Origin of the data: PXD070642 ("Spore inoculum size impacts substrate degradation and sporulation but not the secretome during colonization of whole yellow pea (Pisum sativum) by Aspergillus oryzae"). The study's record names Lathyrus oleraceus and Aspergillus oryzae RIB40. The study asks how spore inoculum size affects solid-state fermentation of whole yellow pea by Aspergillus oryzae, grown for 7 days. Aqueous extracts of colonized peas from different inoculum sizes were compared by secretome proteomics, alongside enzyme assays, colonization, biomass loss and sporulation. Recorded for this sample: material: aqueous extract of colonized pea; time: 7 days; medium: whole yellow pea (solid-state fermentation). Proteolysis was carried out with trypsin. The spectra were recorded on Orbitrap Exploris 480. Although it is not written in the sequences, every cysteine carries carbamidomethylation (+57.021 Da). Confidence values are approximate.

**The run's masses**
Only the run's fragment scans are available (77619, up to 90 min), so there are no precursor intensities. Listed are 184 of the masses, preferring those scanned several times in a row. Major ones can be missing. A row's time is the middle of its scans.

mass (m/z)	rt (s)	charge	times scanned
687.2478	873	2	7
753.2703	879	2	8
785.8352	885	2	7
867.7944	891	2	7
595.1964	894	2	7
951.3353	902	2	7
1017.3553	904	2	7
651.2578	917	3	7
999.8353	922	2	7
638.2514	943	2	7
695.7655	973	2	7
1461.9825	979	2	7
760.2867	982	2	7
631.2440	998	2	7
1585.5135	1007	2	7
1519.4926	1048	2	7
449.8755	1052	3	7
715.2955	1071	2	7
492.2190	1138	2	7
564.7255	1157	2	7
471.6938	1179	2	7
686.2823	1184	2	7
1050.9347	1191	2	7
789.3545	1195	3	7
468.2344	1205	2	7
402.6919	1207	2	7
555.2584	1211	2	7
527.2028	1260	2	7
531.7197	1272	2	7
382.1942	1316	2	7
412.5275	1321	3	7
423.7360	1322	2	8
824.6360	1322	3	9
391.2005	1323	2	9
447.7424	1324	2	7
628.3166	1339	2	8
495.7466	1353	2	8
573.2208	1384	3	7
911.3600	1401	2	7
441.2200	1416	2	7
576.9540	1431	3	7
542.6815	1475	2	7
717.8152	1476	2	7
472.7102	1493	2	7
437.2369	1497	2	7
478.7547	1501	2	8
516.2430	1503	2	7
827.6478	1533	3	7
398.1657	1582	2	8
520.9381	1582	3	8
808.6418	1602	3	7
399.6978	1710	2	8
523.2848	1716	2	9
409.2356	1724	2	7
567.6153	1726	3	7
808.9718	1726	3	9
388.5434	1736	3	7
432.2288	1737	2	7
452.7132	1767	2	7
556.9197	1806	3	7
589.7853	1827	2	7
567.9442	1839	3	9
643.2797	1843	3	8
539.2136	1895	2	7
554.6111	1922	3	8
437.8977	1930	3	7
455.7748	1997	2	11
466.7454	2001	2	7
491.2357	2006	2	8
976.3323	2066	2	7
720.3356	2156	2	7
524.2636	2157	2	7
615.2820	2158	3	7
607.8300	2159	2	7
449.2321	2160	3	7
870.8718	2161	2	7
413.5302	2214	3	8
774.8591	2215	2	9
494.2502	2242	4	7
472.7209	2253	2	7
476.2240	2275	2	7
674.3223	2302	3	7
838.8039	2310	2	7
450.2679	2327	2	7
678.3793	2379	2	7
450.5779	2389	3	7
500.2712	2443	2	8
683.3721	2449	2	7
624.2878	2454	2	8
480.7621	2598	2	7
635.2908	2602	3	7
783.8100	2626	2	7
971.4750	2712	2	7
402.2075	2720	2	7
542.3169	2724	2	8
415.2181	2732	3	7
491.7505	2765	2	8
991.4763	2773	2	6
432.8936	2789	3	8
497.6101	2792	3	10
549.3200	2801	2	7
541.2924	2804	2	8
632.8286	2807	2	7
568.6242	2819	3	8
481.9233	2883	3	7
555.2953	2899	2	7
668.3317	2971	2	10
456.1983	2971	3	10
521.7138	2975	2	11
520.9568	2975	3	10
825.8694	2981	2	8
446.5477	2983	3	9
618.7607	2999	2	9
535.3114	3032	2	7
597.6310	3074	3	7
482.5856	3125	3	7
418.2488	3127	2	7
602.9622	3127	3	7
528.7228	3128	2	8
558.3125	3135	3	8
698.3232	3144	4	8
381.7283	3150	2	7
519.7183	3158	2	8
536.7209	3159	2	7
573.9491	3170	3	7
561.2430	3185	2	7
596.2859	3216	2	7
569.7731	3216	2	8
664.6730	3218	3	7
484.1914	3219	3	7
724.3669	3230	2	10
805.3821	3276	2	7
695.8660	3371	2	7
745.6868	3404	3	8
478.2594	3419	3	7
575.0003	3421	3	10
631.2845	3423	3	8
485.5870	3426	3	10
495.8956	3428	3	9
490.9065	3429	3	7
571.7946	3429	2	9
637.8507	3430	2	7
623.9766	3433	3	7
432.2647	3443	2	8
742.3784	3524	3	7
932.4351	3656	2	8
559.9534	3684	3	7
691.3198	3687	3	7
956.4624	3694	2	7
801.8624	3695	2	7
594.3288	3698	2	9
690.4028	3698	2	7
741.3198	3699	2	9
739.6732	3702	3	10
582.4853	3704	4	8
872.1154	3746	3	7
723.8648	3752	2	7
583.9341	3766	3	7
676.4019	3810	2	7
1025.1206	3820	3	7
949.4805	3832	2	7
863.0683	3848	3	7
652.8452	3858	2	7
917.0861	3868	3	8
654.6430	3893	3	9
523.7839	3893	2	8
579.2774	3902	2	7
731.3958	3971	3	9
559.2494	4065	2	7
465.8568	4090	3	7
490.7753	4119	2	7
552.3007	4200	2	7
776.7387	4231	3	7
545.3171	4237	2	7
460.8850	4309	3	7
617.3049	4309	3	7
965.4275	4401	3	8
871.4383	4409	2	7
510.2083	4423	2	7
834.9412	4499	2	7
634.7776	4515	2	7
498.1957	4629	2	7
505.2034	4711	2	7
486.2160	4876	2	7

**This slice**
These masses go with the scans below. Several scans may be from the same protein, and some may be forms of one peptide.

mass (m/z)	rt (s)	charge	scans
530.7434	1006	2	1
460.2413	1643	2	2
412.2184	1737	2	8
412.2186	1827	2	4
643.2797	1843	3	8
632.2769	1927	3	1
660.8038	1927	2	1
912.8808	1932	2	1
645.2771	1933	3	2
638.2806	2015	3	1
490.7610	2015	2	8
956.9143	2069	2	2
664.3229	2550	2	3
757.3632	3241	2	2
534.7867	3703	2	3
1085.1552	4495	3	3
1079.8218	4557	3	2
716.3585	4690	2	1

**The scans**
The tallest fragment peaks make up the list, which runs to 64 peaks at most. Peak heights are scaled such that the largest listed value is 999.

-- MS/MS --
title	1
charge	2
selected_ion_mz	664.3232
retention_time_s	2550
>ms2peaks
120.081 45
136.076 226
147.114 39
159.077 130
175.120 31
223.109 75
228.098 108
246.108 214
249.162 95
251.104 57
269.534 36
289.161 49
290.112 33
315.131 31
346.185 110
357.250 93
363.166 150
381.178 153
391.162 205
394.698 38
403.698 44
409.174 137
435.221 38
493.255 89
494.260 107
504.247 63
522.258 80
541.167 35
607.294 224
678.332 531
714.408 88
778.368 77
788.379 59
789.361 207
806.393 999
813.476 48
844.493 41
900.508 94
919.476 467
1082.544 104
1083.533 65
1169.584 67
Explained peaks: 120.081 (immonium F), 136.076 (immonium Y), 159.077 (b2), 175.120 (y1), 223.109 (int(SY-CO)), 228.098 (b3-H2O), 246.108 (b3), 251.104 (int(SY)), 289.161 (y3), 346.185 (y4), 381.178 (a4), 391.162 (b4-H2O), 403.698 (y8²⁺), 409.174 (b4), 493.255 (y5), 494.260 (a5), 504.247 (b5-H2O), 522.258 (b5), 607.294 (y6), 678.332 (y7), 789.361 (y8-NH3), 806.393 (y8), 919.476 (y9), 1082.544 (y10), 1169.584 (y11)
Peptide: TGSYIQANFGGGR
Estimated confidence: 0.99
From: Glucoamylase (glaA, P36914)

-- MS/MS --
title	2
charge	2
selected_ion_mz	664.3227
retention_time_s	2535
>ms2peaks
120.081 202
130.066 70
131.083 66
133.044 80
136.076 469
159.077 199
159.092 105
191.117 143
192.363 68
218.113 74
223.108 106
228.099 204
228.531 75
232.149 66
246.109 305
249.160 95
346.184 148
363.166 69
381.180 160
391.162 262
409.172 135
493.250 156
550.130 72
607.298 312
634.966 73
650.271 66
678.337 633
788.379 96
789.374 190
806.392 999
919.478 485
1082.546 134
Same precursor as scan 1 and at about the same time. Shared peaks include that scan's b4, y4, y5, y6, y7, y8, y9 and y10.
Explained peaks: 120.081 (immonium F), 131.083 (a2), 136.076 (immonium Y), 159.077 (b2), 218.113 (a3), 228.099 (b3-H2O), 246.109 (b3), 346.184 (y4), 381.180 (a4), 391.162 (b4-H2O), 409.172 (b4), 493.250 (y5), 607.298 (y6), 678.337 (y7), 789.374 (y8-NH3), 806.392 (y8), 919.478 (y9), 1082.546 (y10)
Peptide: TGSYIQANFGGGR
Estimated confidence: 0.99
From: Glucoamylase (glaA, P36914)

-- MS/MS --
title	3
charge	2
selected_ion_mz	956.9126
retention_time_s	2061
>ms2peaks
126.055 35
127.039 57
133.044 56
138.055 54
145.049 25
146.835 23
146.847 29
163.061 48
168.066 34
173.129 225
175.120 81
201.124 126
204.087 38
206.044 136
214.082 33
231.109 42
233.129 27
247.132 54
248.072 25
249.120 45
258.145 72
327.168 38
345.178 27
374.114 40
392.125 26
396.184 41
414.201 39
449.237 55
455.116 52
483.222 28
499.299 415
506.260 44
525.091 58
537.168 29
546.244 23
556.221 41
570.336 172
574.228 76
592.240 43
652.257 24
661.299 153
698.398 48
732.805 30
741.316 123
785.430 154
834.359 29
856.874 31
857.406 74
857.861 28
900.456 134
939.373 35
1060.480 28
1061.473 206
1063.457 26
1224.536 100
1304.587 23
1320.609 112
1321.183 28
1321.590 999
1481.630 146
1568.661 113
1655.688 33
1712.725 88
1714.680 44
Explained peaks: -
Peptide: not identified

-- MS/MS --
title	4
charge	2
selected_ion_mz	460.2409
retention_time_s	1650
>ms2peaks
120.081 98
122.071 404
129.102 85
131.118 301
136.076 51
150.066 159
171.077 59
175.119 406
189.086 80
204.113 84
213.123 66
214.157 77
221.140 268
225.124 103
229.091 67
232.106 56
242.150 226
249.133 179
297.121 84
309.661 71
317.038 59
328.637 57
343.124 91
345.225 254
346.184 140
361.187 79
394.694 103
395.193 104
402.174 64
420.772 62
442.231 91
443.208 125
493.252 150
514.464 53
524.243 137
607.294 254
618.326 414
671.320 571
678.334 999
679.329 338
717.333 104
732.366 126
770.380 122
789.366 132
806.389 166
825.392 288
Compared with scan 2, this peptide measures about 408.16 Da lighter. Recurring here: that scan's y4, y5, y6, y7 and y8.
Explained peaks: 120.081 (immonium F), 175.119 (y1), 214.157 (a2), 225.124 (b2-NH3), 242.150 (b2), 346.184 (y4), 493.252 (y5), 607.294 (y6), 671.320 (b7-NH3), 678.334 (y7), 789.366 (y8-NH3), 806.389 (y8)
Peptide: IQANFGGGR
Estimated confidence: 0.99
From: Glucoamylase (glaA, P36914)

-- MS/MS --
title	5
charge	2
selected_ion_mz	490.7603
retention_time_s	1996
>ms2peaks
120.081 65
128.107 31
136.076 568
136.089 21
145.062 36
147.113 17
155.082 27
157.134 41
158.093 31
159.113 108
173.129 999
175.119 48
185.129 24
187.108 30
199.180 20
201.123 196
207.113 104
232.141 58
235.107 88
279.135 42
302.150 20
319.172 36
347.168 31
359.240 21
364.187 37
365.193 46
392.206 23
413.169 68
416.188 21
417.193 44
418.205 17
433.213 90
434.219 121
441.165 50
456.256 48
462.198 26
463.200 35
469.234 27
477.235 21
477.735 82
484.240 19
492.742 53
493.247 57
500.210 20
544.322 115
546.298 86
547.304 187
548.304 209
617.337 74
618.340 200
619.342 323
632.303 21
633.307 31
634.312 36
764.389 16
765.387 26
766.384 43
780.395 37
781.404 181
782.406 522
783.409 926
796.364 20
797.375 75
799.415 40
Explained peaks: 136.076 (immonium Y), 158.093 (y1-NH3), 173.129 (a2), 175.119 (y1), 201.123 (b2), 232.141 (y2), 302.150 (y3-NH3), 319.172 (y3), 364.187 (b3), 416.188 (y4-NH3), 433.213 (y4), 546.298 (y5), 548.304 (b5), 617.337 (y6), 780.395 (y7)
Peptide: SIYAINSGR
Estimated confidence: 0.99
From: Glucoamylase (glaA, P36914)

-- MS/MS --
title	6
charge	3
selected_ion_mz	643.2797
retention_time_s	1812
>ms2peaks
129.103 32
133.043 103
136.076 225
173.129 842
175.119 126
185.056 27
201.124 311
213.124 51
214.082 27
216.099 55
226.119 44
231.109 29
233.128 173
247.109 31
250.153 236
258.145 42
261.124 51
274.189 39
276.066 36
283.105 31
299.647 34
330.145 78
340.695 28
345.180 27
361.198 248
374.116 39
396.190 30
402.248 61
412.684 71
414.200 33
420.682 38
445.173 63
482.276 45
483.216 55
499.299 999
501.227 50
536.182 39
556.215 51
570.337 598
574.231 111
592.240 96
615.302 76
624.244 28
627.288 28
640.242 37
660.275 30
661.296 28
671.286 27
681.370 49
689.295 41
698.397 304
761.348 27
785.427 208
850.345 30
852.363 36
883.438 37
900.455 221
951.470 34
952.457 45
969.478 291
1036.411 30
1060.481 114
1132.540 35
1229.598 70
Explained peaks: 133.043 (immonium C(cam)), 136.076 (immonium Y), 173.129 (a2), 175.119 (y1), 201.124 (b2), 216.099 (int(SQ)), 226.119 (int(PQ)), 250.153 (y4²⁺), 258.145 (b3), 274.189 (y2), 276.066 (int(CD)), 345.180 (b4), 402.248 (y3), 414.200 (b5-H2O), 482.276 (y4-NH3), 499.299 (y4), 570.337 (y5), 574.231 (b6-H2O), 592.240 (b6), 681.370 (y6-NH3), 698.397 (y6), 785.427 (y7), 850.345 (b8-H2O), 900.455 (y8), 1060.481 (y9)
Peptide: TVGSSCP[+15.9949]YCDSQAPQVR
Estimated confidence: 0.65
From: Glucoamylase (glaA, P36914), if the peptide is right

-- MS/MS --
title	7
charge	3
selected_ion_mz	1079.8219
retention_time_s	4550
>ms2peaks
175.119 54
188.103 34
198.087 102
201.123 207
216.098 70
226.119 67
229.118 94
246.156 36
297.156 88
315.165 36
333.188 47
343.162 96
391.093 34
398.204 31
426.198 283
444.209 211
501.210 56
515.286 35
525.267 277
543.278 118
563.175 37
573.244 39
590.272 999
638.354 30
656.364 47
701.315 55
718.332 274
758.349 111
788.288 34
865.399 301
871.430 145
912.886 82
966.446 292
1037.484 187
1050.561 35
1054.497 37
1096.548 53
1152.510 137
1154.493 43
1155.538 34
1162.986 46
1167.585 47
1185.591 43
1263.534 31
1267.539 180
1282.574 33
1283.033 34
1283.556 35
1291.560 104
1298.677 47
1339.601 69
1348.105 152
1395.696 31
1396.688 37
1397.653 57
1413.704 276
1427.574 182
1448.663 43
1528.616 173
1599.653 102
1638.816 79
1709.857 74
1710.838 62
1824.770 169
Explained peaks: 175.119 (y1), 188.103 (int(NT-CO)), 198.087 (int(NT-H2O)), 201.123 (a2), 216.098 (int(NT)), 226.119 (int(PQ)), 229.118 (b2), 246.156 (y2), 297.156 (int(PQA)), 315.165 (a3), 333.188 (y3), 343.162 (b3), 391.093 (int(CDD)), 398.204 (int(PQAT)), 426.198 (b4-H2O), 444.209 (b4), 501.210 (int(HTFD)), 515.286 (a5), 525.267 (b5-H2O), 543.278 (b5), 573.244 (y5-NH3), 590.272 (y5), 638.354 (b6-H2O), 656.364 (b6), 718.332 (y6), 865.399 (y7), 912.886 (y16²⁺), 966.446 (y8), 1037.484 (y9), 1050.561 (b10), 1152.510 (y10), 1162.986 (y20²⁺), 1267.539 (y11), 1283.033 (y23-NH3²⁺), 1291.560 (y23²⁺), 1298.677 (b12), 1348.105 (y24²⁺), 1395.696 (b13-H2O), 1396.688 (b13-NH3), 1413.704 (b13), 1427.574 (y12), 1528.616 (y13), 1599.653 (y14), 1638.816 (b15), 1709.857 (b16), 1824.770 (y16)
Peptide: DINTVLGSIHTFDPQATCDDATFQPCSAR
Estimated confidence: 0.99
From: Glucoamylase (glaA, P36914)

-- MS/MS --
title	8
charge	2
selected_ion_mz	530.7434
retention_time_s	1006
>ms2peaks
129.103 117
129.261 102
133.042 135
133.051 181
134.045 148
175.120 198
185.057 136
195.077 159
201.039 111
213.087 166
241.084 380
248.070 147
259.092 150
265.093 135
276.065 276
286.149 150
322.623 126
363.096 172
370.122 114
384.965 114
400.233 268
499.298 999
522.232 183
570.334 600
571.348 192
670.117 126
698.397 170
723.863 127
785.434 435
Explained peaks: 133.042 (a1), 175.120 (y1), 248.070 (a2), 276.065 (b2), 363.096 (b3), 499.298 (y4), 522.232 (prec-NH3²⁺), 570.334 (y5), 698.397 (y6), 785.434 (y7)
Peptide: CDSQAPQVR
Estimated confidence: 0.99
From: Glucoamylase (glaA, P36914)

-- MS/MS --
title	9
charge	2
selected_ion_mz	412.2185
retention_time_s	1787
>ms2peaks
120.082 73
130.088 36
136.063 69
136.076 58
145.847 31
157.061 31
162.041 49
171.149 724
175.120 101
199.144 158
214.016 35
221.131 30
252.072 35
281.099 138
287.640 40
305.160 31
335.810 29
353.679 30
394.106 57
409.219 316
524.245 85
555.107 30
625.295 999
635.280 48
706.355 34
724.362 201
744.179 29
Explained peaks: 120.082 (immonium F), 171.149 (a2), 175.120 (y1), 199.144 (b2), 305.160 (y2-NH3), 353.679 (y6-H2O²⁺), 409.219 (y3), 524.245 (y4), 625.295 (y5), 706.355 (y6-H2O), 724.362 (y6)
Peptide: VVTDSFR
Estimated confidence: 0.99
From: Glucoamylase (glaA, P36914)

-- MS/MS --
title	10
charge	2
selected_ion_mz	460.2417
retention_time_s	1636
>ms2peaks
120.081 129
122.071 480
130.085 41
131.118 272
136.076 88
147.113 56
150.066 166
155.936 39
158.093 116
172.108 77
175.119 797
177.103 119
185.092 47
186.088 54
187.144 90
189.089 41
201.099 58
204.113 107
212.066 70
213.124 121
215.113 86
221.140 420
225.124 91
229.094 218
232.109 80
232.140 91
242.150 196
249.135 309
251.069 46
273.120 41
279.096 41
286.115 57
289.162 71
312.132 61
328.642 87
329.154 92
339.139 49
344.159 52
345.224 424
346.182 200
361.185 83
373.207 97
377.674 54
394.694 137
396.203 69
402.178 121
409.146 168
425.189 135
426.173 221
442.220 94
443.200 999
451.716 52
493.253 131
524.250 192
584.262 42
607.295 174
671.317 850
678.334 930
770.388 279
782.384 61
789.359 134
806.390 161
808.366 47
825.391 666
Same precursor as scan 4 and at about the same time. Shared peaks include scan 4's b2, y1, y4, y5, y6, y7 and y8.
Explained peaks: 120.081 (immonium F), 158.093 (y1-NH3), 175.119 (y1), 215.113 (y2-NH3), 225.124 (b2-NH3), 232.140 (y2), 242.150 (b2), 289.162 (y3), 329.154 (y4-NH3), 346.182 (y4), 493.253 (y5), 607.295 (y6), 671.317 (b7-NH3), 678.334 (y7), 789.359 (y8-NH3), 806.390 (y8)
Peptide: IQANFGGGR
Estimated confidence: 0.99
From: Glucoamylase (glaA, P36914)

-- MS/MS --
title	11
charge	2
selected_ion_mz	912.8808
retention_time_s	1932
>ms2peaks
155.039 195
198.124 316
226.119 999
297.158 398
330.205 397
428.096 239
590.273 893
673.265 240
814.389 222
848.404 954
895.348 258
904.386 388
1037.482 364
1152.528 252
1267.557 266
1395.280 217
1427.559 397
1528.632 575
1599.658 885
Against scan 7, this peptide measures about 1412.70 Da lighter. Recurring here: that scan's y5, y9, y10, y11, y12, y13 and y14. Moved by the same mass: scan 7's b15 to 226.119 (b2 here), b16 to 297.158 (b3 here).
Explained peaks: 198.124 (a2), 226.119 (b2), 297.158 (b3), 590.273 (y5), 673.265 (b6), 904.386 (prec-NH3²⁺), 1037.482 (y9), 1152.528 (y10), 1267.557 (y11), 1427.559 (y12), 1528.632 (y13), 1599.658 (y14)
Peptide: PQATCDDATFQPCSAR
Estimated confidence: 0.90
From: Glucoamylase (glaA, P36914)

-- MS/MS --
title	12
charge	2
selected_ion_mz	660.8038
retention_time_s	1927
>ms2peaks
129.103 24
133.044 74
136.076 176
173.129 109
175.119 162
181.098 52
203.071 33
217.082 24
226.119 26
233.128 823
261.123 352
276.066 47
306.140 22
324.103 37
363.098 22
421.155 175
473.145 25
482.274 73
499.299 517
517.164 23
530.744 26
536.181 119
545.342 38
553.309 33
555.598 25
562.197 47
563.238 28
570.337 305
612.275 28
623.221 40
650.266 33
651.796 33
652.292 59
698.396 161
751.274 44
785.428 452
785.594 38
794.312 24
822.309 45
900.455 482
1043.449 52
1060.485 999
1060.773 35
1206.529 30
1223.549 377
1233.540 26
Compared with scan 8, this peptide measures about 260.12 Da heavier. Shared peaks include scan 8's y1, y4, y5, y6 and y7. Moved by the same mass: scan 8's b2 to 536.181 (b4 here).
Explained peaks: 133.044 (immonium C(cam)), 136.076 (immonium Y), 175.119 (y1), 226.119 (int(PQ)), 233.128 (a2), 261.123 (b2), 276.066 (int(CD)), 324.103 (int(YC)), 363.098 (int(CDS)), 421.155 (b3), 482.274 (y4-NH3), 499.299 (y4), 530.744 (y9²⁺), 536.181 (b4), 553.309 (y5-NH3), 570.337 (y5), 612.275 (y10²⁺), 651.796 (prec-H2O²⁺), 652.292 (prec-NH3²⁺), 698.396 (y6), 751.274 (b6), 785.428 (y7), 794.312 (a7), 822.309 (b7), 900.455 (y8), 1043.449 (y9-NH3), 1060.485 (y9), 1206.529 (y10-NH3), 1223.549 (y10)
Peptide: PYCDSQAPQVR
Estimated confidence: 0.99
From: Glucoamylase (glaA, P36914)

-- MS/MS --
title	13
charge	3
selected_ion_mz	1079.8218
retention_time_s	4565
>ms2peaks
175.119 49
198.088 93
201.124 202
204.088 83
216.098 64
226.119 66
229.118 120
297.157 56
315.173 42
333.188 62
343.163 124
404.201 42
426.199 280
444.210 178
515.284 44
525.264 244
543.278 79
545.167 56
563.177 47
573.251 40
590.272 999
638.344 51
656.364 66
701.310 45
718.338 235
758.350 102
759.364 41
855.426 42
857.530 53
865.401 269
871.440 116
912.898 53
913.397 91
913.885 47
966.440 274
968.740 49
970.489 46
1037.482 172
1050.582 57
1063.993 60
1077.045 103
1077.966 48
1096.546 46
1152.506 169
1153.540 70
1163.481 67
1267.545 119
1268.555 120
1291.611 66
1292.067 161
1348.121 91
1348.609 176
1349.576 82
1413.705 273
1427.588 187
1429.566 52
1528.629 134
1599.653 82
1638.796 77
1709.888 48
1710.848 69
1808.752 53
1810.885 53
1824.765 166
The same precursor as scan 7 and at about the same time. The peaks in common include that scan's y10, y11, y12, y13, y14, y16, y16²⁺ and y24²⁺.
Explained peaks: 175.119 (y1), 198.088 (int(NT-H2O)), 201.124 (a2), 216.098 (int(NT)), 226.119 (int(PQ)), 229.118 (b2), 297.157 (int(PQA)), 315.173 (a3), 333.188 (y3), 343.163 (b3), 426.199 (b4-H2O), 444.210 (b4), 515.284 (a5), 525.264 (b5-H2O), 543.278 (b5), 573.251 (y5-NH3), 590.272 (y5), 638.344 (b6-H2O), 656.364 (b6), 701.310 (y6-NH3), 718.338 (y6), 855.426 (b16²⁺), 865.401 (y7), 912.898 (y16²⁺), 913.397 (y16²⁺+i), 966.440 (y8), 1037.482 (y9), 1152.506 (y10), 1267.545 (y11), 1268.555 (y11+i), 1348.121 (y24²⁺), 1413.705 (b13), 1427.588 (y12), 1528.629 (y13), 1599.653 (y14), 1638.796 (b15), 1810.885 (b17), 1824.765 (y16)
Peptide: DINTVLGSIHTFDPQATCDDATFQPCSAR
Estimated confidence: 0.99
From: Glucoamylase (glaA, P36914)

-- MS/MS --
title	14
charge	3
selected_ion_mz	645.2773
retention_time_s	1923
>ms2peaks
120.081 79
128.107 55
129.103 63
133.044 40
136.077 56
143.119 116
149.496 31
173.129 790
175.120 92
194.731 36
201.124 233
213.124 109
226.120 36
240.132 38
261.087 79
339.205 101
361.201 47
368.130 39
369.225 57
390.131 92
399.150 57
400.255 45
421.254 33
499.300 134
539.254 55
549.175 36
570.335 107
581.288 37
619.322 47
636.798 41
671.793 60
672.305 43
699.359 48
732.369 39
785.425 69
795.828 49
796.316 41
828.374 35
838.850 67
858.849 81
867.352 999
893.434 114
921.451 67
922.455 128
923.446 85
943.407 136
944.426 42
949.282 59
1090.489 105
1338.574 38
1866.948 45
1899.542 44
Explained peaks: 133.044 (immonium C(cam)), 136.077 (immonium Y), 173.129 (a2), 175.120 (y1), 201.124 (b2), 226.120 (int(PQ)), 240.132 (b3-H2O), 499.300 (y4), 570.335 (y5), 671.793 (y11²⁺), 785.425 (y7), 838.850 (y14²⁺), 858.849 (y15-NH3²⁺), 867.352 (y15²⁺)
Peptide: TVGSSCPYCDSQAPQVR and a sodium ion in place of a proton (+21.982 Da), position not fixed by the fragments
Estimated confidence: 0.40
From: Glucoamylase (glaA, P36914), if the peptide is right

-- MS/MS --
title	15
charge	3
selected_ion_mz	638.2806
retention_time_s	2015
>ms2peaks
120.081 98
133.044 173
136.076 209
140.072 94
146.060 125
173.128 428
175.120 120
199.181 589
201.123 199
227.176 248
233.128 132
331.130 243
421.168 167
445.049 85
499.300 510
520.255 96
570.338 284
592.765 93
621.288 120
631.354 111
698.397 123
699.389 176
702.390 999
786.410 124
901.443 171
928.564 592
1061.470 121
Against scan 12, this peptide measures about 592.23 Da heavier. Recurring here: scan 12's y1, y4 and y5.
Explained peaks: 133.044 (immonium C(cam)), 136.076 (immonium Y), 173.128 (a2), 175.120 (y1), 201.123 (b2), 499.300 (y4), 570.338 (y5), 699.389 (y6), 786.410 (y7), 901.443 (y8), 1061.470 (y9)
Peptide: TVGSSCPYCDSQ[+0.9840]APQVR
Estimated confidence: 0.85
From: Glucoamylase (glaA, P36914)

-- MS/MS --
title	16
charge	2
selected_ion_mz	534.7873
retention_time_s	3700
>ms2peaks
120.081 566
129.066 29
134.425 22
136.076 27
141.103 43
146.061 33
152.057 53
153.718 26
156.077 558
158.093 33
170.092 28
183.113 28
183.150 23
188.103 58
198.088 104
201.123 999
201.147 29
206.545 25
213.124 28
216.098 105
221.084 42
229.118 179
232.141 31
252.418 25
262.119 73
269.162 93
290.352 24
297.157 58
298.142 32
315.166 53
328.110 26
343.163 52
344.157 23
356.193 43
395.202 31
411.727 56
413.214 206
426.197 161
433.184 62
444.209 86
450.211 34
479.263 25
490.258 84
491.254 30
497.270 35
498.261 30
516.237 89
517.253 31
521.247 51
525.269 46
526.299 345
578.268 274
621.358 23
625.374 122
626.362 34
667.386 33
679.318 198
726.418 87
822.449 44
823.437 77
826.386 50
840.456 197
Compared with scan 13, the neutral mass is about 2168.88 Da lighter. The peaks in common include that scan's b2, b3 and b4.
Explained peaks: 156.077 (y1), 188.103 (int(NT-CO)), 198.088 (int(NT-H2O)), 201.123 (a2), 216.098 (int(NT)), 229.118 (b2), 269.162 (y2), 315.166 (a3), 343.163 (b3), 356.193 (y3), 395.202 (y4-H2O), 411.727 (y8-H2O²⁺), 413.214 (y4), 426.197 (b4-H2O), 444.209 (b4), 525.269 (b5-H2O), 526.299 (y5), 625.374 (y6), 726.418 (y7), 822.449 (y8-H2O), 823.437 (y8-NH3), 840.456 (y8)
Peptide: DINTVLGSIH
Estimated confidence: 0.99
From: Glucoamylase (glaA, P36914)

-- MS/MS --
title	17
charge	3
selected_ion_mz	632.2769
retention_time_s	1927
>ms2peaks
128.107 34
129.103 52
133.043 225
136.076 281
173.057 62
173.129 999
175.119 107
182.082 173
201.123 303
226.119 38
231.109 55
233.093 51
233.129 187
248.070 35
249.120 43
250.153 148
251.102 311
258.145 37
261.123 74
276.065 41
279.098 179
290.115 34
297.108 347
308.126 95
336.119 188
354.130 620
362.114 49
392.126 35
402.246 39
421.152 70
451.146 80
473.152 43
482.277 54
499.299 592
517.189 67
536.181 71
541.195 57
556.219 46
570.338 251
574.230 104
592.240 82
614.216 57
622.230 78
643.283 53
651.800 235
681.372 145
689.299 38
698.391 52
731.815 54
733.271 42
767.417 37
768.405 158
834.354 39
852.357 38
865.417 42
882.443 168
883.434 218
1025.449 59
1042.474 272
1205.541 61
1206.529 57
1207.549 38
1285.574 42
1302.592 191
Relative to scan 15, the neutral mass is about 18.01 Da lighter. Shared peaks include that scan's b2, y1, y4 and y5. Shifted by that mass: scan 15's y6 to 681.372, y7 to 768.405, y8 to 883.434.
Explained peaks: 133.043 (immonium C(cam)), 136.076 (immonium Y), 173.129 (a2), 175.119 (y1), 201.123 (b2), 226.119 (int(PQ)), 233.129 (int(PY-CO)), 248.070 (int(SC)), 250.153 (y4²⁺), 258.145 (b3), 261.123 (int(PY)), 276.065 (int(CD)), 392.126 (int(GSSC)), 402.246 (y3), 421.152 (int(CPY)), 482.277 (y4-NH3), 499.299 (y4), 536.181 (int(PYCD)), 570.338 (y5), 574.230 (b6-H2O), 592.240 (b6), 643.283 (y11-H2O²⁺), 681.372 (y6), 689.299 (b7), 768.405 (y7), 834.354 (b8-H2O), 852.357 (b8), 865.417 (y8-H2O), 883.434 (y8), 1025.449 (y9-H2O), 1206.529 (y10), 1285.574 (y11-H2O)
Peptide: TVGSSCPYCDSQ[-17.0265]APQVR
Estimated confidence: 0.70
From: Glucoamylase (glaA, P36914), if the peptide is right

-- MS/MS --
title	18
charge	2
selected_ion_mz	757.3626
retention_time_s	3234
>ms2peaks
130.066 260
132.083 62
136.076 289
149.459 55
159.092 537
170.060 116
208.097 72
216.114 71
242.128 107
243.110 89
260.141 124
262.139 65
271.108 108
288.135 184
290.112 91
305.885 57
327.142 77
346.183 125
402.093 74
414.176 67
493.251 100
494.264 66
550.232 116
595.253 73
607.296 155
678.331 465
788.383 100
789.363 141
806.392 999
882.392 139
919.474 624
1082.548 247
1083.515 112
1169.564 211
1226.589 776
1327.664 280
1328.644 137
Compared with scan 1, the neutral mass is about 186.08 Da heavier. The peaks in common include scan 1's y4, y5, y6, y7, y8, y9, y10 and y11. Moved by the same mass: scan 1's b4 to 595.253 (b5 here).
Explained peaks: 136.076 (immonium Y), 159.092 (immonium W), 260.141 (a2), 288.135 (b2), 327.142 (b3-H2O), 346.183 (y4), 414.176 (b4-H2O), 493.251 (y5), 595.253 (b5), 607.296 (y6), 678.331 (y7), 789.363 (y8-NH3), 806.392 (y8), 919.474 (y9), 1082.548 (y10), 1169.564 (y11), 1226.589 (y12)
Peptide: WTGSYIQANFGGGR
Estimated confidence: 0.99
From: Glucoamylase (glaA, P36914)

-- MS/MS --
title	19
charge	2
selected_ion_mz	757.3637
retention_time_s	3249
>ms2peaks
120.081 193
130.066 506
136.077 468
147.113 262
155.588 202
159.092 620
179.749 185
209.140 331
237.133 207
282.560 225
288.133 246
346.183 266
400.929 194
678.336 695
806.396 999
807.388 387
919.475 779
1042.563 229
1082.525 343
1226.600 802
Same precursor as scan 18 and at about the same time. Recurring here: that scan's b2, y4, y7, y8, y9, y10 and y12.
Explained peaks: 120.081 (immonium F), 136.077 (immonium Y), 159.092 (immonium W), 288.133 (b2), 346.183 (y4), 678.336 (y7), 806.396 (y8), 919.475 (y9), 1082.525 (y10), 1226.600 (y12)
Peptide: WTGSYIQANFGGGR
Estimated confidence: 0.90
From: Glucoamylase (glaA, P36914)

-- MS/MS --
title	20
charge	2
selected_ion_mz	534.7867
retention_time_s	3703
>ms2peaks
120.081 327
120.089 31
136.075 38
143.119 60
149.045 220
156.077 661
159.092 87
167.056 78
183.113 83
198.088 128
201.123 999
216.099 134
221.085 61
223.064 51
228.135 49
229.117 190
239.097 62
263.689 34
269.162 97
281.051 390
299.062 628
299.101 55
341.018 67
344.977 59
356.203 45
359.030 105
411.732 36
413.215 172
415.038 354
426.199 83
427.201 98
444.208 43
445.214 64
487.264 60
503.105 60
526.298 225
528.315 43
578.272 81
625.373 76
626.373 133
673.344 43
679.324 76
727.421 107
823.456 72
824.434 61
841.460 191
Same precursor as scan 16 and at about the same time. The peaks in common include that scan's b2, b4, y1, y2, y4, y5 and y6.
Explained peaks: 156.077 (y1), 201.123 (a2), 229.117 (b2), 269.162 (y2), 411.732 (y8-H2O²⁺), 413.215 (y4), 426.199 (b4-H2O), 444.208 (b4), 526.298 (y5), 625.373 (y6)
Peptide: DINTVLGSIH
Estimated confidence: 0.99
From: Glucoamylase (glaA, P36914)

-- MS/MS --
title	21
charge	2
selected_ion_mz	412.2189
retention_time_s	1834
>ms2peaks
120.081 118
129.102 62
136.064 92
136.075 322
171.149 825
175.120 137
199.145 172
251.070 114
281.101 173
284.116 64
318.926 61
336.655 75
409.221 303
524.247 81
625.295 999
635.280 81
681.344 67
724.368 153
Same precursor as scan 9. Shared peaks include that scan's b2, y1, y3, y4, y5 and y6.
Explained peaks: 120.081 (immonium F), 171.149 (a2), 175.120 (y1), 199.145 (b2), 409.221 (y3), 524.247 (y4), 625.295 (y5), 724.368 (y6)
Peptide: VVTDSFR
Estimated confidence: 0.99
From: Glucoamylase (glaA, P36914)

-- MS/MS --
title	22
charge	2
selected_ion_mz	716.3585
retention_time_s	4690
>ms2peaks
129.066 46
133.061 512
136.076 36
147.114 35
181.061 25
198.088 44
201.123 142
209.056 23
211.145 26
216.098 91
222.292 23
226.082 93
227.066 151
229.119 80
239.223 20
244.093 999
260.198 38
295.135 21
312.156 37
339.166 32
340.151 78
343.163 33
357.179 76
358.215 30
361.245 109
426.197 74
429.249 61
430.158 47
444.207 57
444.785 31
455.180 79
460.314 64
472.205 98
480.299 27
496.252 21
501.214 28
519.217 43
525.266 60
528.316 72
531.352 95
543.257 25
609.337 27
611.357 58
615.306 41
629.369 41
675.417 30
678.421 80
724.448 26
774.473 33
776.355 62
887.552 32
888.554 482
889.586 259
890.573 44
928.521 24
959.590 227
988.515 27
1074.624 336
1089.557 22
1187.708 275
Compared with scan 16, this peptide measures about 363.14 Da heavier. Recurring here: scan 16's b2, b3 and b4. Shifted by that mass: that scan's y1 to 519.217 (y4 here), y4 to 776.355 (y7 here), y6 to 988.515 (y9 here), y7 to 1089.557 (y10 here).
Explained peaks: 201.123 (a2), 229.119 (b2), 343.163 (b3), 426.197 (b4-H2O), 444.207 (b4), 501.214 (y4-H2O), 519.217 (y4), 525.266 (b5-H2O), 776.355 (y7), 988.515 (y9), 1089.557 (y10)
Peptide: DINTVLGSIHTFD
Estimated confidence: 0.80
From: Glucoamylase (glaA, P36914), if the peptide is right

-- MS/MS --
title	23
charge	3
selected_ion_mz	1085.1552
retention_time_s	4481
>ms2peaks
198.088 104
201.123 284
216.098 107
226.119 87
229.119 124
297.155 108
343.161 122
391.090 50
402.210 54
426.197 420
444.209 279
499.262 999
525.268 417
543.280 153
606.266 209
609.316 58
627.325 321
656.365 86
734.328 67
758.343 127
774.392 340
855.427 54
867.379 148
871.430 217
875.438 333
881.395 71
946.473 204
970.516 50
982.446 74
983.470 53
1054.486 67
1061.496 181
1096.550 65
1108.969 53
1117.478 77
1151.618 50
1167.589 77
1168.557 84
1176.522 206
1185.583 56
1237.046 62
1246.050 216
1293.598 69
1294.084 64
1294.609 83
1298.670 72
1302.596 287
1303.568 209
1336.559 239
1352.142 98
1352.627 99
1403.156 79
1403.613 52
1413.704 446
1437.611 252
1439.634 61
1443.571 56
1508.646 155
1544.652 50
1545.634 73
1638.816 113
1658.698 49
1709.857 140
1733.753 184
Relative to scan 7, the neutral mass is about 16.00 Da heavier. Recurring here: that scan's b3, b4, b5, b6, b12, b13, b15 and b16. Shifted by that mass: that scan's y5 to 606.266, y6 to 734.328, y7 to 881.395, y8 to 982.446, y12 to 1443.571.
Explained peaks: 201.123 (a2), 229.119 (b2), 297.155 (int(PQA)), 343.161 (b3), 391.090 (int(CDD)), 426.197 (b4-H2O), 444.209 (b4), 525.268 (b5-H2O), 543.280 (b5), 606.266 (y5), 656.365 (b6), 734.328 (y6), 855.427 (b16²⁺), 881.395 (y7), 982.446 (y8), 1151.618 (b11), 1298.670 (b12), 1413.704 (b13), 1443.571 (y12), 1638.816 (b15), 1709.857 (b16)
Peptide: DINTVLGSIHTFDPQATCDDATFQP[+15.9949]CSAR
Estimated confidence: 0.70
From: Glucoamylase (glaA, P36914), if the peptide is right

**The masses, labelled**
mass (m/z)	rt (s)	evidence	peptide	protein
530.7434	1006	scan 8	CDSQAPQVR	glaA
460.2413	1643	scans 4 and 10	IQANFGGGR	glaA
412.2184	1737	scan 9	VVTDSFR	glaA
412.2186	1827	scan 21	VVTDSFR	glaA
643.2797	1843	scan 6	TVGSSCP[+15.9949]YCDSQAPQVR (uncertain)	glaA, if the peptide is right
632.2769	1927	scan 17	TVGSSCPYCDSQ[-17.0265]APQVR (uncertain)	glaA, if the peptide is right
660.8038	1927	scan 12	PYCDSQAPQVR	glaA
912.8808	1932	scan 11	PQATCDDATFQPCSAR	glaA
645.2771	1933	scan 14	TVGSSCPYCDSQAPQVR + a sodium ion in place of a proton (+21.982 Da) (site open) (only a guess)	glaA, if the peptide is right
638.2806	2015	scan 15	TVGSSCPYCDSQ[+0.9840]APQVR	glaA
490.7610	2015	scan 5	SIYAINSGR	glaA
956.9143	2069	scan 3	unassigned	-
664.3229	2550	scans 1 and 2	TGSYIQANFGGGR	glaA
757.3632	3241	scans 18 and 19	WTGSYIQANFGGGR	glaA
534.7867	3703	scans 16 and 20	DINTVLGSIH	glaA
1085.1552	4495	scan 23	DINTVLGSIHTFDPQATCDDATFQP[+15.9949]CSAR (uncertain)	glaA, if the peptide is right
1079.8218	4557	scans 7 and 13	DINTVLGSIHTFDPQATCDDATFQPCSAR	glaA
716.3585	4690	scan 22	DINTVLGSIHTFD (uncertain)	glaA, if the peptide is right

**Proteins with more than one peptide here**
- Scans 1, 2, 4, 5, 7, 8, 9, 10, 11, 12, 13, 15, 16, 18, 19, 20 and 21: 11 peptides of Glucoamylase (glaA, P36914). These scans cover residues 231-247, 254-267, 271-299 and 306-321 of its 612 residues. Scans 6, 14, 17, 22 and 23 may belong here too.